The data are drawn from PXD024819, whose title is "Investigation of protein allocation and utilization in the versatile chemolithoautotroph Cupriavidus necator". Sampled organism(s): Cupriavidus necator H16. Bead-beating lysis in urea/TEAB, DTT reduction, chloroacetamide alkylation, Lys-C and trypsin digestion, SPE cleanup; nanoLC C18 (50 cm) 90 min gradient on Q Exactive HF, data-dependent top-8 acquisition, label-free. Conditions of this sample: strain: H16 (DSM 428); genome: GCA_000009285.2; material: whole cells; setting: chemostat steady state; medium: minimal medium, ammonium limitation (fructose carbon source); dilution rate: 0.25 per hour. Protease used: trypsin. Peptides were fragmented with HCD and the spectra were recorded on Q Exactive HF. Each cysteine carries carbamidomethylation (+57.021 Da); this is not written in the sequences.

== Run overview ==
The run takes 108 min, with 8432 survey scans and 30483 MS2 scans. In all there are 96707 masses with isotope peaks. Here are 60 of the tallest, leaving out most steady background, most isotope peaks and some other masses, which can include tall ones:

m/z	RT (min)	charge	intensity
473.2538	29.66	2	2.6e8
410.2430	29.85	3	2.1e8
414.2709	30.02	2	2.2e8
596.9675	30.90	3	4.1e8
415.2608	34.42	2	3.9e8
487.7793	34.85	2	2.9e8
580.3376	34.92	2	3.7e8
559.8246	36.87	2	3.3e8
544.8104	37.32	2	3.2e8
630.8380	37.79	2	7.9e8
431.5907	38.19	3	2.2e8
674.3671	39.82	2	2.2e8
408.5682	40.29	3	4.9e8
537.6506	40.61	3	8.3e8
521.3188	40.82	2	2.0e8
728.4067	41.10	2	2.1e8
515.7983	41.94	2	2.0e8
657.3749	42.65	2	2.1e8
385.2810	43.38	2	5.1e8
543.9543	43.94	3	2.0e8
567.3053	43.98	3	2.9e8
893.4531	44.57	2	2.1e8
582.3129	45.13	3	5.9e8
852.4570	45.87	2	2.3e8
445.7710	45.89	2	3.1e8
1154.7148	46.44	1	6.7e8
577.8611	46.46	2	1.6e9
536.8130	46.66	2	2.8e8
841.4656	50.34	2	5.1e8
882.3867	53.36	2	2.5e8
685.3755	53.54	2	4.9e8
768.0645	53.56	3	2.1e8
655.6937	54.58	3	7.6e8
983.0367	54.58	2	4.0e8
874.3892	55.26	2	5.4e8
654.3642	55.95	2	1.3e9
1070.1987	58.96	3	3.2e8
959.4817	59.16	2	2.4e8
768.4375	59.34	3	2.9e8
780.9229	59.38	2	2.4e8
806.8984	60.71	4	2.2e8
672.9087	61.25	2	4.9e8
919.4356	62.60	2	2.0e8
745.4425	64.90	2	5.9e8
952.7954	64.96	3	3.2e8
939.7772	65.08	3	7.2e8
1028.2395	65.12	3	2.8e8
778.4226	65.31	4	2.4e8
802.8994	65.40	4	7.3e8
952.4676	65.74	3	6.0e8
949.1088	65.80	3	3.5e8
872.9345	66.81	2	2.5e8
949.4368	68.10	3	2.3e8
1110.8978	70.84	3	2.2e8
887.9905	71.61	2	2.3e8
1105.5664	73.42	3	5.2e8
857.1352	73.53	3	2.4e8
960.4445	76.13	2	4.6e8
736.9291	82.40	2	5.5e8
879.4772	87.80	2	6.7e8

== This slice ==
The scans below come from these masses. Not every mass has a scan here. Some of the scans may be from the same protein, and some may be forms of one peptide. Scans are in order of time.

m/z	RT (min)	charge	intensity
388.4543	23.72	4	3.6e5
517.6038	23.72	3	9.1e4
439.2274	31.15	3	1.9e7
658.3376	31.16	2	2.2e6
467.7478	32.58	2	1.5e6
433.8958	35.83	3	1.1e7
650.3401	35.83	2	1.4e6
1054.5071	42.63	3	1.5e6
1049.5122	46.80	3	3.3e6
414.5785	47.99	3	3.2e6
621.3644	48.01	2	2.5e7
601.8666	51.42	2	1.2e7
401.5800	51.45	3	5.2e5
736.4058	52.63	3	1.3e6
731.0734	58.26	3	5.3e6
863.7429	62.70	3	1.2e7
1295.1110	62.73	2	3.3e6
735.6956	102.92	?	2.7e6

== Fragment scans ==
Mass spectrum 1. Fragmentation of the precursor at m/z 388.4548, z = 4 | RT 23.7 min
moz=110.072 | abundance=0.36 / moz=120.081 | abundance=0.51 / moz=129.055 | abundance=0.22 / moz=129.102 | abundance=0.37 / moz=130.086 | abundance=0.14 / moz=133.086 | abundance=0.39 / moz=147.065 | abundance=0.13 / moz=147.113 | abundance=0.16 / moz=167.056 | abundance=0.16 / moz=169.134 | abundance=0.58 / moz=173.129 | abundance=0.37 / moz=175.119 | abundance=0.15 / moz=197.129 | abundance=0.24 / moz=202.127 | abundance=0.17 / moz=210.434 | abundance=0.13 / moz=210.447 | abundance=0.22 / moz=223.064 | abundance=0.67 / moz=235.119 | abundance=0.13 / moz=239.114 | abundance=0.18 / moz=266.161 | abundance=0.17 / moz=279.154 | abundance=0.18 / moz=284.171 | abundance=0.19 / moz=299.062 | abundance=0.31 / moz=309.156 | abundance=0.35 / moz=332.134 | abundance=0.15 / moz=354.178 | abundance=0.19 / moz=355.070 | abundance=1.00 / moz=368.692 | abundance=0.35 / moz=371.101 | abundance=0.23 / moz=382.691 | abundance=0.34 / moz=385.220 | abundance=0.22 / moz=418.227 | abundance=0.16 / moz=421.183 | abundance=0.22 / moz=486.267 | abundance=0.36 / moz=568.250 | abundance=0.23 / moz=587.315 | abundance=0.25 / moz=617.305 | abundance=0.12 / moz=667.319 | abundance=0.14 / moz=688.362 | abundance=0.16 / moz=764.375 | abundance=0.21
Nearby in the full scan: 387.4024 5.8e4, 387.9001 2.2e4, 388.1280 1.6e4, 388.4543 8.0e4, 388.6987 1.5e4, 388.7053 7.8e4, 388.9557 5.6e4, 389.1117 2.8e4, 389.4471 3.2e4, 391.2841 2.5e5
First choice: PVPHADFVTTTTHK
Assignment confidence: 0.99
Runners-up: none close
Peaks accounted for: 110.072 is immonium H | 120.081 is immonium F | 129.102 is y1-H2O | 130.086 is y1-NH3 | 147.113 is y1 | 169.134 is a2 | 197.129 is b2 | 235.119 is PH internal | 239.114 is TH internal | 266.161 is y2-H2O | 284.171 is y2 | 309.156 is b6^2 | 382.691 is b7^2 | 385.220 is y3 | 421.183 is PHAD internal | 486.267 is y4 | 568.250 is PHADF internal | 587.315 is y5 | 617.305 is b6 | 667.319 is PHADFV internal | 688.362 is y6 | 764.375 is b7

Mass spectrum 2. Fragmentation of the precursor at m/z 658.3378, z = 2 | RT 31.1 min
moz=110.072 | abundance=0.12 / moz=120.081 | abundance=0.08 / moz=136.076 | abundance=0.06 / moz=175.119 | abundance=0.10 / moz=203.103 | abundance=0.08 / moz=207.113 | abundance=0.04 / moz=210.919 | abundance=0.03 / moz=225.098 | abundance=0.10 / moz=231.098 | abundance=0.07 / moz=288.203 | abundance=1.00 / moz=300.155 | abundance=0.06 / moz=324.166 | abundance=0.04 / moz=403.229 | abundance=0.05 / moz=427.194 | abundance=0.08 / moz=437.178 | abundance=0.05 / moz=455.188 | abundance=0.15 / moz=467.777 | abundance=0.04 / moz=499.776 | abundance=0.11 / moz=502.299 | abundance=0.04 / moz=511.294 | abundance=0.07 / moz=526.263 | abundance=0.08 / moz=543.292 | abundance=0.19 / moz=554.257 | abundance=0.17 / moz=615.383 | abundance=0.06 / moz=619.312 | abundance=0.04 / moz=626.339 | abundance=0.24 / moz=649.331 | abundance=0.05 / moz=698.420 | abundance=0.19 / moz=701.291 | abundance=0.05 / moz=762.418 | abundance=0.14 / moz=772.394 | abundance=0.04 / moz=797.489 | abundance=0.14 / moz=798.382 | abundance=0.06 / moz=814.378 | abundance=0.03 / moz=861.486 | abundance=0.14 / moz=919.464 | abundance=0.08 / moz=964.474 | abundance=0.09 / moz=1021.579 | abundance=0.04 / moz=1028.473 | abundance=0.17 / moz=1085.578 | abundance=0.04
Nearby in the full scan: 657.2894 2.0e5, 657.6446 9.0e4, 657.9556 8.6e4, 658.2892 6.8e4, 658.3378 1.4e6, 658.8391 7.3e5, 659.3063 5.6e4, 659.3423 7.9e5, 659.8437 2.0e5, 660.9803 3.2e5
First choice: TESHVM[Oxidation]LVDLR
Assignment confidence: 0.99
Runners-up: none close
Peaks accounted for: 110.072 is immonium H | 175.119 is y1 | 203.103 is a2 | 225.098 is SH internal | 231.098 is b2 | 288.203 is y2 | 324.166 is SHV internal | 403.229 is y3 | 427.194 is a4 | 437.178 is b4-H2O | 455.188 is b4 | 467.777 is y8-CH4SO^2 | 499.776 is y8^2 | 502.299 is y4 | 511.294 is y9-CH4SO^2 | 526.263 is a5 | 543.292 is y9^2 | 554.257 is b5 | 615.383 is y5 | 626.339 is prec-CH4SO^2 | 649.331 is prec-H2O^2 | 698.420 is y6-CH4SO | 701.291 is b6 | 762.418 is y6 | 797.489 is y7-CH4SO | 814.378 is b7 | 861.486 is y7 | 964.474 is b9-CH4SO | 1021.579 is y9-CH4SO | 1028.473 is b9 | 1085.578 is y9

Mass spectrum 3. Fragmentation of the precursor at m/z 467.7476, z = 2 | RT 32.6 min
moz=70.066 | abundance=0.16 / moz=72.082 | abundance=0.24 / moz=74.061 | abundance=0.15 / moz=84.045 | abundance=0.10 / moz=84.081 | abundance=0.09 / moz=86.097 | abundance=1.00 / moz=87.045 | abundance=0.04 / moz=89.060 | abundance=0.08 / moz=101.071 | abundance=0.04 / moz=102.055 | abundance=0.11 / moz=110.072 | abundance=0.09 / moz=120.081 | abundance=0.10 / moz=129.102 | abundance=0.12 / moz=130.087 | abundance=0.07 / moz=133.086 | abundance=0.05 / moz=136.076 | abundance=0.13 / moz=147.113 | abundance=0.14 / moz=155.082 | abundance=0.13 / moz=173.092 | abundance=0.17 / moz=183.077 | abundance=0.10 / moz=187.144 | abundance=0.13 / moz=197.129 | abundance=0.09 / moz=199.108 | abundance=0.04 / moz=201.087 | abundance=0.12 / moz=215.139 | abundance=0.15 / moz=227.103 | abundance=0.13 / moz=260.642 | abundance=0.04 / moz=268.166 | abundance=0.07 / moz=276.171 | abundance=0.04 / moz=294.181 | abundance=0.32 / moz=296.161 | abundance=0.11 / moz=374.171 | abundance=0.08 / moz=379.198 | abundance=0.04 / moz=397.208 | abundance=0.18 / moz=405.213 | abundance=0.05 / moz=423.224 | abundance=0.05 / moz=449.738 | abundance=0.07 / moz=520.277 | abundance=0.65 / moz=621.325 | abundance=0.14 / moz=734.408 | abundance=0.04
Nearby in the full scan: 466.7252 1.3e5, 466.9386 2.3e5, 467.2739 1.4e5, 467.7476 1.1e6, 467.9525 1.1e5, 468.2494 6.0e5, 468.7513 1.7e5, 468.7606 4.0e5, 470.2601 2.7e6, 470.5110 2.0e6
First choice: EALTPEFK
Assignment confidence: 0.99
Runners-up: none close
Peaks accounted for: 70.066 is immonium P | 74.061 is immonium T | 84.045 is immonium E-H2O | 84.081 is immonium K-NH3 | 86.097 is immonium L/I | 102.055 is a1 | 120.081 is immonium F | 129.102 is y1-H2O | 130.087 is y1-NH3 | 147.113 is y1 | 173.092 is a2 | 183.077 is b2-H2O | 187.144 is LT-CO internal | 197.129 is LT-H2O internal | 199.108 is TP internal | 201.087 is b2 | 215.139 is LT internal | 227.103 is PE internal | 260.642 is y4^2 | 276.171 is y2-H2O | 294.181 is y2 | 296.161 is b3-H2O | 374.171 is PEF internal | 397.208 is b4-H2O | 405.213 is y3-H2O | 423.224 is y3 | 520.277 is y4 | 621.325 is y5 | 734.408 is y6

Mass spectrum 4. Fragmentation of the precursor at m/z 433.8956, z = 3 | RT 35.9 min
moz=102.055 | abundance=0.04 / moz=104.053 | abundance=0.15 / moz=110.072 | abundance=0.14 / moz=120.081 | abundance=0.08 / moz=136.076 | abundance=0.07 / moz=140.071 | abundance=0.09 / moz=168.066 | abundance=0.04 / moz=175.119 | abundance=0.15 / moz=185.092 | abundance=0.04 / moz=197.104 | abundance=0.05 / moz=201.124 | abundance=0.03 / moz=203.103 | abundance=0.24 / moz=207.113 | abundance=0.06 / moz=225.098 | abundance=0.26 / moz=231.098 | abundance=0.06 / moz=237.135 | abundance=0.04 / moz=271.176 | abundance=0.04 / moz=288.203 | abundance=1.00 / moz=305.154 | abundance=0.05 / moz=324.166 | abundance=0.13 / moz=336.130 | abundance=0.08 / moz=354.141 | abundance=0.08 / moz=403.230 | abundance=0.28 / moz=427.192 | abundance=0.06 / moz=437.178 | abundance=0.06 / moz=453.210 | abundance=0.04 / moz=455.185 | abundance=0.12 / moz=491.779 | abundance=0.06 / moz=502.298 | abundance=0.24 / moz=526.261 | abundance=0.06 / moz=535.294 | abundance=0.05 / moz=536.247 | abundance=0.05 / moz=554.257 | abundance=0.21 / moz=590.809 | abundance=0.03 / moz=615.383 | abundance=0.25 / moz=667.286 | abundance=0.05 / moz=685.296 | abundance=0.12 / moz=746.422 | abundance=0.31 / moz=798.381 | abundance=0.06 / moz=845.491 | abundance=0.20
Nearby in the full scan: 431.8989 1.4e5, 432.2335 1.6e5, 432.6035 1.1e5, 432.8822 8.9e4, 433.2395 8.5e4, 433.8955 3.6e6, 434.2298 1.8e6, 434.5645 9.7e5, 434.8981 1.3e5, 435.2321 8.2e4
Relative to scan 2, the neutral mass is about 16.00 Da lighter. Shared peaks include that scan's b2, b4, b5, y1, y2, y3, y4 and y5. Moved by the same mass, divided by the ion's charge: scan 2's b6 to 685.296, b7 to 798.381, y6 to 746.422, y7 to 845.491, y8^2 to 491.779.
First choice: TESHVMLVDLR
Assignment confidence: 0.99
Runners-up: none close
Peaks accounted for: 102.055 is immonium E | 104.053 is immonium M | 110.072 is immonium H | 175.119 is y1 | 197.104 is SH-CO internal | 203.103 is a2 | 225.098 is SH internal | 231.098 is b2 | 237.135 is HV internal | 271.176 is y2-NH3 | 288.203 is y2 | 324.166 is SHV internal | 336.130 is ESH-H2O internal | 354.141 is ESH internal | 403.230 is y3 | 427.192 is a4 | 437.178 is b4-H2O | 453.210 is ESHV internal | 455.185 is b4 | 491.779 is y8^2 | 502.298 is y4 | 526.261 is a5 | 535.294 is y9^2 | 536.247 is b5-H2O | 554.257 is b5 | 590.809 is y10-H2O^2 | 615.383 is y5 | 667.286 is b6-H2O | 685.296 is b6 | 746.422 is y6 | 798.381 is b7 | 845.491 is y7

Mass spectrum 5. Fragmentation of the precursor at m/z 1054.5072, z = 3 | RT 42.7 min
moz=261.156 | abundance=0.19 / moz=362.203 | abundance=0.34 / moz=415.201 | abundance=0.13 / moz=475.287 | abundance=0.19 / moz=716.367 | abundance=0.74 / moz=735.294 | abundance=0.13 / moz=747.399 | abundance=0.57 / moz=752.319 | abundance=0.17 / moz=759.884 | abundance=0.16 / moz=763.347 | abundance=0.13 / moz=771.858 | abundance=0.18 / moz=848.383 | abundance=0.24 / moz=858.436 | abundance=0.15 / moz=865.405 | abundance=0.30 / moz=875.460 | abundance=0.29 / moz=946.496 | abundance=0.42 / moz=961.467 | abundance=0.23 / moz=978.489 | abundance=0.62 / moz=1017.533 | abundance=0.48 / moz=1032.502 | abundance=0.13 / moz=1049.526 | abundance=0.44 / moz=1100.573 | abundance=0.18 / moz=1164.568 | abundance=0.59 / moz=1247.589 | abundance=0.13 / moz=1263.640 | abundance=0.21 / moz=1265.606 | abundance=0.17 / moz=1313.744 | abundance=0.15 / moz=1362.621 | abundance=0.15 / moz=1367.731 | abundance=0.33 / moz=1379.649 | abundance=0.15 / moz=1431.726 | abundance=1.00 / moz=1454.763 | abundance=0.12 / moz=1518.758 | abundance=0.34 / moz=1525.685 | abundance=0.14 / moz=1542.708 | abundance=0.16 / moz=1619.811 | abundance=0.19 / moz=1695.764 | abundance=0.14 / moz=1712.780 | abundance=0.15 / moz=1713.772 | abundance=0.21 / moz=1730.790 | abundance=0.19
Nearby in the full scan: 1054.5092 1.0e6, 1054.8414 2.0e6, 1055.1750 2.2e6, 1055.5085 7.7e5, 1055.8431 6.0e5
First choice: QEDHIELIASENYTSPAVM[Oxidation]AAQGSQLTNK
Assignment confidence: 0.99
Runners-up: none close
Peaks accounted for: 261.156 is y2 | 362.203 is y3 | 415.201 is PAVM[Oxidation] internal | 475.287 is y4 | 716.367 is y14^2 | 735.294 is b6-NH3 | 747.399 is y7 | 752.319 is b6 | 759.884 is y15^2 | 763.347 is b13-NH3^2 | 771.858 is b13^2 | 848.383 is b7-NH3 | 858.436 is y8-NH3 | 865.405 is b7 | 875.460 is y8 | 946.496 is y9 | 961.467 is b8-NH3 | 978.489 is b8 | 1017.533 is y10 | 1032.502 is b9-NH3 | 1049.526 is b9 | 1100.573 is y11-CH4SO | 1164.568 is y11 | 1247.589 is b11-H2O | 1263.640 is y12 | 1265.606 is b11 | 1362.621 is b12-NH3 | 1367.731 is y14-CH4SO | 1379.649 is b12 | 1431.726 is y14 | 1454.763 is y15-CH4SO | 1518.758 is y15 | 1525.685 is b13-NH3 | 1542.708 is b13 | 1619.811 is y16 | 1712.780 is b15-H2O | 1713.772 is b15-NH3 | 1730.790 is b15

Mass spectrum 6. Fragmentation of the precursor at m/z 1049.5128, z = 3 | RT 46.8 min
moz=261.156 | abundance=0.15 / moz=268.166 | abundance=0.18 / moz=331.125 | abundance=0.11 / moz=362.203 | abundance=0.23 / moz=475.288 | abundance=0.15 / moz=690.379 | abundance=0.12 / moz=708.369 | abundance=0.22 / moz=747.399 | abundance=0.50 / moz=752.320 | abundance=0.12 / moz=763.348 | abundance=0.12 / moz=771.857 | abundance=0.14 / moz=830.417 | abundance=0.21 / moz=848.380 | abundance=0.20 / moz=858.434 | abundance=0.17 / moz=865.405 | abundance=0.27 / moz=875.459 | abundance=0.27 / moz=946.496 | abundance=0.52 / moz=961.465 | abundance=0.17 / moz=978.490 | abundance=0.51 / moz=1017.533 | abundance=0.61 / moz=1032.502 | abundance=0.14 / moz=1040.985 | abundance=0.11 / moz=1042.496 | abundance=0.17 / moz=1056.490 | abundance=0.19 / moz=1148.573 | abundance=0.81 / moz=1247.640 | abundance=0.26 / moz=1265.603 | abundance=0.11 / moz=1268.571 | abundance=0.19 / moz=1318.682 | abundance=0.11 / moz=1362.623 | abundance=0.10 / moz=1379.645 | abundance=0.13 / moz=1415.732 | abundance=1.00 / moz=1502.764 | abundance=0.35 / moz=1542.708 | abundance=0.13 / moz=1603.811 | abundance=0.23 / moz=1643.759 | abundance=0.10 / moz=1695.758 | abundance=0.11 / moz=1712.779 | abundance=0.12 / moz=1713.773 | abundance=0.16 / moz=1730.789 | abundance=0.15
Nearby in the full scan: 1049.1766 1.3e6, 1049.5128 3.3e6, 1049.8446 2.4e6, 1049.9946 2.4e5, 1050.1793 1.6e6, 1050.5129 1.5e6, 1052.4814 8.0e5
First choice: QEDHIELIASENYTSPAVMAAQGSQLTNK picked at isotope +1
Assignment confidence: 0.99
Runners-up: none close
Peaks accounted for: 261.156 is y2 | 268.166 is PAV internal | 331.125 is SEN internal | 362.203 is y3 | 475.288 is y4 | 690.379 is y6 | 708.369 is y14^2 | 747.399 is y7 | 752.320 is b6 | 763.348 is b13-NH3^2 | 771.857 is b13^2 | 848.380 is b7-NH3 | 858.434 is y8-NH3 | 865.405 is b7 | 875.459 is y8 | 946.496 is y9 | 961.465 is b8-NH3 | 978.490 is b8 | 1017.533 is y10 | 1032.502 is b9-NH3 | 1056.490 is b19-NH3^2 | 1148.573 is y11 | 1247.640 is y12 | 1265.603 is b11 | 1318.682 is y13 | 1362.623 is b12-NH3 | 1379.645 is b12 | 1415.732 is y14 | 1502.764 is y15 | 1542.708 is b13 | 1603.811 is y16 | 1643.759 is b14 | 1712.779 is b15-H2O | 1713.773 is b15-NH3 | 1730.789 is b15

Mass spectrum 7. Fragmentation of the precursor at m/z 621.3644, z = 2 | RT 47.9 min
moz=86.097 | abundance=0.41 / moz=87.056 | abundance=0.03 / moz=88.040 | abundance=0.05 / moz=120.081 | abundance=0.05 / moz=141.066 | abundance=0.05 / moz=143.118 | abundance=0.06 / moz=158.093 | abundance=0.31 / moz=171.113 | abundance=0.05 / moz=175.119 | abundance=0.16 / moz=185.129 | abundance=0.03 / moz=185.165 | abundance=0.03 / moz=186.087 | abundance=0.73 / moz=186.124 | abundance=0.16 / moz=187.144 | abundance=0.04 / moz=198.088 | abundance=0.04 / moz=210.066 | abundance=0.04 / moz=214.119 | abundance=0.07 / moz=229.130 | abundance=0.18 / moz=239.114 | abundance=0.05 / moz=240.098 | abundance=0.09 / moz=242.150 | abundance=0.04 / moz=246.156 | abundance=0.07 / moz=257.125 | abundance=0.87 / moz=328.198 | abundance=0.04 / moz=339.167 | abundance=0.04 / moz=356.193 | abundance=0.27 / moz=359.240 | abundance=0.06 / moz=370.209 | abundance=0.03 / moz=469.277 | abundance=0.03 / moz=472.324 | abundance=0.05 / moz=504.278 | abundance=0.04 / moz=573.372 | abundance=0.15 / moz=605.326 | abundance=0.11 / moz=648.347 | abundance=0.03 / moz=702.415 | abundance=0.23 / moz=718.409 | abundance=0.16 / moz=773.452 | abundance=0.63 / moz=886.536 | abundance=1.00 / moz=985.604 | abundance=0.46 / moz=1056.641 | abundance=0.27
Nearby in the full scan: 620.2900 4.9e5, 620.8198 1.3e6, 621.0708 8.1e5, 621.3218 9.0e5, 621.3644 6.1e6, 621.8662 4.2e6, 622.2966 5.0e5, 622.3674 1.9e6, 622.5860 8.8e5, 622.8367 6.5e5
First choice: NAAVLAETLIAR
Assignment confidence: 0.99
Runners-up: none close
Peaks accounted for: 86.097 is immonium L/I | 87.056 is a1 | 143.118 is AV-CO internal | 158.093 is a2 | 171.113 is AV internal | 175.119 is y1 | 185.129 is LA internal | 186.087 is b2 | 229.130 is a3 | 239.114 is b3-H2O | 240.098 is b3-NH3 | 242.150 is AAV internal | 246.156 is y2 | 257.125 is b3 | 328.198 is a4 | 339.167 is b4-NH3 | 356.193 is b4 | 359.240 is y3 | 469.277 is b5 | 472.324 is y4 | 573.372 is y5 | 702.415 is y6 | 773.452 is y7 | 886.536 is y8 | 985.604 is y9 | 1056.641 is y10

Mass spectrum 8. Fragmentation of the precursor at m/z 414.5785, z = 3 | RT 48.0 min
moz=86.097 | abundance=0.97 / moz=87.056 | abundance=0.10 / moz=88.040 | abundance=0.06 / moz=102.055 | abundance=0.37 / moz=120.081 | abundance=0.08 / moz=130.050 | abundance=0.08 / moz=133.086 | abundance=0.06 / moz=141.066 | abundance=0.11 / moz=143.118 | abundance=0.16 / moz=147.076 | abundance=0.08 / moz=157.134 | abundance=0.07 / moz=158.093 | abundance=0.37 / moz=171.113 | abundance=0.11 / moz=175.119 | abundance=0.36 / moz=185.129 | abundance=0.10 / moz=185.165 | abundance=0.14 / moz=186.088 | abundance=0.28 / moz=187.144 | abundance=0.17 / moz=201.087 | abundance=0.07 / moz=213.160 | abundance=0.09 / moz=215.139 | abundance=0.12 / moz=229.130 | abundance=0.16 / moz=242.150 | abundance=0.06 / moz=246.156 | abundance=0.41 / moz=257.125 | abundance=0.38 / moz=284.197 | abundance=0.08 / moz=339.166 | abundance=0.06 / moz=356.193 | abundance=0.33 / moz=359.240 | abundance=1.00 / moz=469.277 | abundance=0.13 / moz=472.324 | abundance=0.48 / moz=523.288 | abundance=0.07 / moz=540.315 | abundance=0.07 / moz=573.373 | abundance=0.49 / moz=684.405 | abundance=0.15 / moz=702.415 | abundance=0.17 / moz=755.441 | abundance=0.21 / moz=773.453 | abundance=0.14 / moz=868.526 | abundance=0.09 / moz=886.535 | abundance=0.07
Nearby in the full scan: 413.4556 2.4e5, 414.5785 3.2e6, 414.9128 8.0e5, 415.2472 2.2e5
The same neutral mass as scan 7, in a different charge state and at about the same time. Shared peaks include scan 7's y1, y2, y3, y4, y5, y6, y7 and y8.
First choice: NAAVLAETLIAR
Assignment confidence: 0.99
Runners-up: none close
Peaks accounted for: 86.097 is immonium L/I | 87.056 is a1 | 102.055 is immonium E | 143.118 is AV-CO internal | 157.134 is LA-CO internal | 158.093 is a2 | 171.113 is AV internal | 175.119 is y1 | 185.129 is LA internal | 185.165 is VL-CO internal | 186.088 is b2 | 187.144 is TL-CO internal | 201.087 is AE internal | 213.160 is VL internal | 215.139 is TL internal | 229.130 is a3 | 242.150 is AAV internal | 246.156 is y2 | 257.125 is b3 | 284.197 is AVL internal | 339.166 is b4-NH3 | 356.193 is b4 | 359.240 is y3 | 469.277 is b5 | 472.324 is y4 | 523.288 is b6-NH3 | 540.315 is b6 | 573.373 is y5 | 684.405 is y6-H2O | 702.415 is y6 | 755.441 is y7-H2O | 773.453 is y7 | 868.526 is y8-H2O | 886.535 is y8

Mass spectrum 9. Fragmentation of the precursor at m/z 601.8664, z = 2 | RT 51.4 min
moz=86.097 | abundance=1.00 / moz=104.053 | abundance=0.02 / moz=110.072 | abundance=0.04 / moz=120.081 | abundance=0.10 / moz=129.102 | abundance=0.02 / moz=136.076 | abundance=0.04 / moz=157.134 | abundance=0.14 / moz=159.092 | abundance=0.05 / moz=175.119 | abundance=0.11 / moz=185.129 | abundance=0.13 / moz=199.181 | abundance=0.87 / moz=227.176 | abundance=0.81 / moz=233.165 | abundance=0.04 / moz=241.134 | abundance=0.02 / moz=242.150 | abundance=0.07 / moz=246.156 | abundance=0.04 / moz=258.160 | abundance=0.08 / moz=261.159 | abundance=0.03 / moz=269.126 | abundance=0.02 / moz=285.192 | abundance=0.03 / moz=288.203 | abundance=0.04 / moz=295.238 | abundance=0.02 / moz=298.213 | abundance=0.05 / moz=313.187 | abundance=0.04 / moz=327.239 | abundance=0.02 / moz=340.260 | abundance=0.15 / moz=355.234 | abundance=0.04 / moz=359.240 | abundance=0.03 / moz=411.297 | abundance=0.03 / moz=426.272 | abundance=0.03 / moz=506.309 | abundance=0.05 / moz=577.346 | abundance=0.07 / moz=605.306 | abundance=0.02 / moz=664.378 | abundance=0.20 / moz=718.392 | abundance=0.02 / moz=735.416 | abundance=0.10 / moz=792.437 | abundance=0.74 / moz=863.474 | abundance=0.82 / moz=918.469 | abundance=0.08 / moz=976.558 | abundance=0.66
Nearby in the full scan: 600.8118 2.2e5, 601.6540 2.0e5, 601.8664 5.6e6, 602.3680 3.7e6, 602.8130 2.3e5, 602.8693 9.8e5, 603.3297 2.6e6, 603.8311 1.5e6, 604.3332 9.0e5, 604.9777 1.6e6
First choice: LIIAGASAFALR
Assignment confidence: 0.99
Runners-up: none close
Peaks accounted for: 86.097 is immonium L/I | 120.081 is immonium F | 157.134 is IA-CO internal | 175.119 is y1 | 185.129 is IA internal | 199.181 is a2 | 227.176 is b2 | 242.150 is IAG internal | 288.203 is y2 | 298.213 is IIA internal | 313.187 is IAGA internal | 340.260 is b3 | 355.234 is IIAG internal | 359.240 is y3 | 411.297 is b4 | 506.309 is y4 | 577.346 is y5 | 664.378 is y6 | 718.392 is y7-NH3 | 735.416 is y7 | 792.437 is y8 | 863.474 is y9 | 976.558 is y10

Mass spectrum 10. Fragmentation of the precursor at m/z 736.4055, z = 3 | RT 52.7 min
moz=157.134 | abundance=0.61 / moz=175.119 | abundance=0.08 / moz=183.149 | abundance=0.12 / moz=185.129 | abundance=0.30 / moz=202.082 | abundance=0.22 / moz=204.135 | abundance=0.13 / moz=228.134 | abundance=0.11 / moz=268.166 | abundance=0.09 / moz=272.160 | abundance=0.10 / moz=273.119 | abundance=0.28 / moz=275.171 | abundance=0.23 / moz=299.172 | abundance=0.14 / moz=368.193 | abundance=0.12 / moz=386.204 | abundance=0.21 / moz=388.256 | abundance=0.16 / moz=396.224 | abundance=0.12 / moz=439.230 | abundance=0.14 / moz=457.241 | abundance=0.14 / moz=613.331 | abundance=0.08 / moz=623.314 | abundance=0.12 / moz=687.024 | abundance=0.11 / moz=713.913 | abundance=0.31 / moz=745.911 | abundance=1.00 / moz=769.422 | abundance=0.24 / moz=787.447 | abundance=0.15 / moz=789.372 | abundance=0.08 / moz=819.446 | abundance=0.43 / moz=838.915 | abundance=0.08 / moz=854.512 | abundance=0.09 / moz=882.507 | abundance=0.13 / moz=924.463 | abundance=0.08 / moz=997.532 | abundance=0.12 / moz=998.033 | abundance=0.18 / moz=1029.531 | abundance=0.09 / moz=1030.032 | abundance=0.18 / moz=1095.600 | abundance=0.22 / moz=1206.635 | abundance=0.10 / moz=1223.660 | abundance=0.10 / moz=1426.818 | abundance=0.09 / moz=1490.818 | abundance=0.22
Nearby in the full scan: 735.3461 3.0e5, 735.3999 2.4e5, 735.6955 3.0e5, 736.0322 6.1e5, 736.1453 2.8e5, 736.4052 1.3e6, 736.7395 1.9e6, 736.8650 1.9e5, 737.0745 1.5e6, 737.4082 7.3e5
First choice: AINSAIFPGIQGGPLM[Oxidation]HVIAGK
Assignment confidence: 0.99
Runners-up: none close
Peaks accounted for: 157.134 is a2 | 185.129 is b2 | 202.082 is NS internal | 204.135 is y2 | 228.134 is IN internal | 268.166 is PGI internal | 272.160 is SAI internal | 273.119 is NSA internal | 275.171 is y3 | 299.172 is b3 | 368.193 is b4-H2O | 386.204 is b4 | 388.256 is y4 | 396.224 is PGIQ internal | 439.230 is b5-H2O | 457.241 is b5 | 713.913 is y15-CH4SO^2 | 745.911 is y15^2 | 787.447 is y16-CH4SO^2 | 819.446 is y16^2 | 1095.600 is y11 | 1206.635 is y12-NH3 | 1223.660 is y12 | 1426.818 is y15-CH4SO | 1490.818 is y15

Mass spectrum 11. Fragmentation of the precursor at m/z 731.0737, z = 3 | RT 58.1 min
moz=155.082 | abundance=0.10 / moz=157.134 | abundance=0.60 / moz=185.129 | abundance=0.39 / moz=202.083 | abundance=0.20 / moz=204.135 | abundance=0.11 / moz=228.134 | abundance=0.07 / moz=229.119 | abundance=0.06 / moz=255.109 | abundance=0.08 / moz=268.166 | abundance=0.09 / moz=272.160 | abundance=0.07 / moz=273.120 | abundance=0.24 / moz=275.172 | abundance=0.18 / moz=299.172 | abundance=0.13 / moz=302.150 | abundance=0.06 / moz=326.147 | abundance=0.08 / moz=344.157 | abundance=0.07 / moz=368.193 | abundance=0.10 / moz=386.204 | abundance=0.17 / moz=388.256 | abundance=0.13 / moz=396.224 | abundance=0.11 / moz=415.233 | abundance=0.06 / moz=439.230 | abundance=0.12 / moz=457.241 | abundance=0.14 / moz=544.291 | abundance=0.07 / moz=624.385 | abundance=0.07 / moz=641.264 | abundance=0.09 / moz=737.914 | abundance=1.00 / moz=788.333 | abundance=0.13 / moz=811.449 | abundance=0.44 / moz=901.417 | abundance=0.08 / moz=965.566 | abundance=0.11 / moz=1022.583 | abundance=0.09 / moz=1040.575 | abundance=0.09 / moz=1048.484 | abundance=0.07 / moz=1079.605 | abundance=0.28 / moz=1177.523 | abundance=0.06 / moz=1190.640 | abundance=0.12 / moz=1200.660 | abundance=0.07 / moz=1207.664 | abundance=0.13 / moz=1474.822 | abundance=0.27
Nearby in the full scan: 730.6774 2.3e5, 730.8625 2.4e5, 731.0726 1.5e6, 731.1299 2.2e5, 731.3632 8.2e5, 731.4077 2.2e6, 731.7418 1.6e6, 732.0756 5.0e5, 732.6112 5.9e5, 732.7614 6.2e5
Relative to scan 10, this peptide measures about 16.00 Da lighter. The peaks in common include scan 10's b2, b3, b4, b5, y2, y3 and y4. Moved by the same mass, divided by the ion's charge: that scan's y11 to 1079.605, y12 to 1207.664, y15 to 1474.822, y15^2 to 737.914, y16^2 to 811.449.
First choice: AINSAIFPGIQGGPLMHVIAGK
Assignment confidence: 0.99
Runners-up: none close
Peaks accounted for: 155.082 is PG internal | 157.134 is a2 | 185.129 is b2 | 202.083 is NS internal | 204.135 is y2 | 228.134 is IN internal | 255.109 is NSA-H2O internal | 268.166 is PGI internal | 272.160 is SAI internal | 273.120 is NSA internal | 275.172 is y3 | 299.172 is b3 | 302.150 is FPG internal | 368.193 is b4-H2O | 386.204 is b4 | 388.256 is y4 | 396.224 is PGIQ internal | 415.233 is IFPG internal | 439.230 is b5-H2O | 457.241 is b5 | 624.385 is y6 | 737.914 is y15^2 | 811.449 is y16^2 | 965.566 is y9 | 1022.583 is y10 | 1079.605 is y11 | 1190.640 is y12-NH3 | 1207.664 is y12 | 1474.822 is y15

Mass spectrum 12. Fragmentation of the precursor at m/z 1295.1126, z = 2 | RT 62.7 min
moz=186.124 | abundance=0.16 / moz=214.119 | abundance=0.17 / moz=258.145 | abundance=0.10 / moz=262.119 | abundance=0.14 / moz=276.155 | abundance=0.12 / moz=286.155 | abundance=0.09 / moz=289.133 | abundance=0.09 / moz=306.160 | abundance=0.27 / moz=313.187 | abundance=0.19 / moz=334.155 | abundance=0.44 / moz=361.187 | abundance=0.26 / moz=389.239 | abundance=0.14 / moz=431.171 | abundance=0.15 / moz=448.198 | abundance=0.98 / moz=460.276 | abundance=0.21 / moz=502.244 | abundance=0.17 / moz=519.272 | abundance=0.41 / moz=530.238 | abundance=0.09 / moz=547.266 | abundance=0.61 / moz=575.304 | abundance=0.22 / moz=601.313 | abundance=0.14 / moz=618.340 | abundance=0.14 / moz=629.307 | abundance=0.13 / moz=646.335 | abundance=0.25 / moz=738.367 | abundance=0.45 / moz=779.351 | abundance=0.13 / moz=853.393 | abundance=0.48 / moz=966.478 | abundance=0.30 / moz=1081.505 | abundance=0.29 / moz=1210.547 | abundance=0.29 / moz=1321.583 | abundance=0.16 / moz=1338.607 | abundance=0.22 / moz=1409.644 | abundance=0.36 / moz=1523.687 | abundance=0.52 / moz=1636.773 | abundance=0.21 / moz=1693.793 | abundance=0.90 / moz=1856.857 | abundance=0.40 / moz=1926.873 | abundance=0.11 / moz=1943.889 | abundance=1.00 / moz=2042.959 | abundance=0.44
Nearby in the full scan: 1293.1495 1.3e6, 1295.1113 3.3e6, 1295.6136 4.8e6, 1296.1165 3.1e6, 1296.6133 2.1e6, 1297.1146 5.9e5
First choice: WFNVVSYGLNAQEDIDYDALEK
Assignment confidence: 0.99
Runners-up: none close
Peaks accounted for: 186.124 is NV-CO internal | 214.119 is NV internal | 258.145 is y2-H2O | 262.119 is FN internal | 276.155 is y2 | 306.160 is a2 | 313.187 is NVV internal | 334.155 is b2 | 361.187 is FNV internal | 389.239 is y3 | 431.171 is b3-NH3 | 448.198 is b3 | 460.276 is y4 | 519.272 is a4 | 530.238 is b4-NH3 | 547.266 is b4 | 575.304 is y5 | 618.340 is a5 | 629.307 is b5-NH3 | 646.335 is b5 | 738.367 is y6 | 853.393 is y7 | 966.478 is y8 | 1081.505 is y9 | 1210.547 is y10 | 1321.583 is y11-NH3 | 1338.607 is y11 | 1409.644 is y12 | 1523.687 is y13 | 1636.773 is y14 | 1693.793 is y15 | 1856.857 is y16 | 1926.873 is y17-NH3 | 1943.889 is y17 | 2042.959 is y18

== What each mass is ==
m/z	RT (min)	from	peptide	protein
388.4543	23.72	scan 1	PVPHADFVTTTTHK	glyA
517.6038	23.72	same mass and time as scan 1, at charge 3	PVPHADFVTTTTHK	glyA
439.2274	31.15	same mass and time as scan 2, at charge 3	TESHVM[Oxidation]LVDLR	glyA
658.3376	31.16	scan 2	TESHVM[Oxidation]LVDLR	glyA
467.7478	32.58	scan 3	EALTPEFK	glyA
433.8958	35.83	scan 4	TESHVMLVDLR	glyA
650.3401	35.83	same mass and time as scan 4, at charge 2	TESHVMLVDLR	glyA
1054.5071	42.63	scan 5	QEDHIELIASENYTSPAVM[Oxidation]AAQGSQLTNK	glyA
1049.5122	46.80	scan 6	QEDHIELIASENYTSPAVMAAQGSQLTNK picked at isotope +1	glyA
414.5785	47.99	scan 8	NAAVLAETLIAR	glyA
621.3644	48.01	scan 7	NAAVLAETLIAR	glyA
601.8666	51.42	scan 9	LIIAGASAFALR	glyA
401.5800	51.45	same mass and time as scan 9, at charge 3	LIIAGASAFALR	glyA
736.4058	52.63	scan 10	AINSAIFPGIQGGPLM[Oxidation]HVIAGK	glyA
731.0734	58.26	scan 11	AINSAIFPGIQGGPLMHVIAGK	glyA
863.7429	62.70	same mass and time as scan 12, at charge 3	WFNVVSYGLNAQEDIDYDALEK	glyA
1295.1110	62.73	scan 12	WFNVVSYGLNAQEDIDYDALEK	glyA
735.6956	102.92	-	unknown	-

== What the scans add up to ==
- Scans 1, 2, 3, 4, 5, 6, 7, 8, 9, 10, 11 and 12: 8 peptides of Serine hydroxymethyltransferase (glyA, Q0K7W0). These scans cover residues 27-55, 140-161, 170-181, 217-230, 249-270, 276-283, 292-303 and 312-322 of its 415 residues.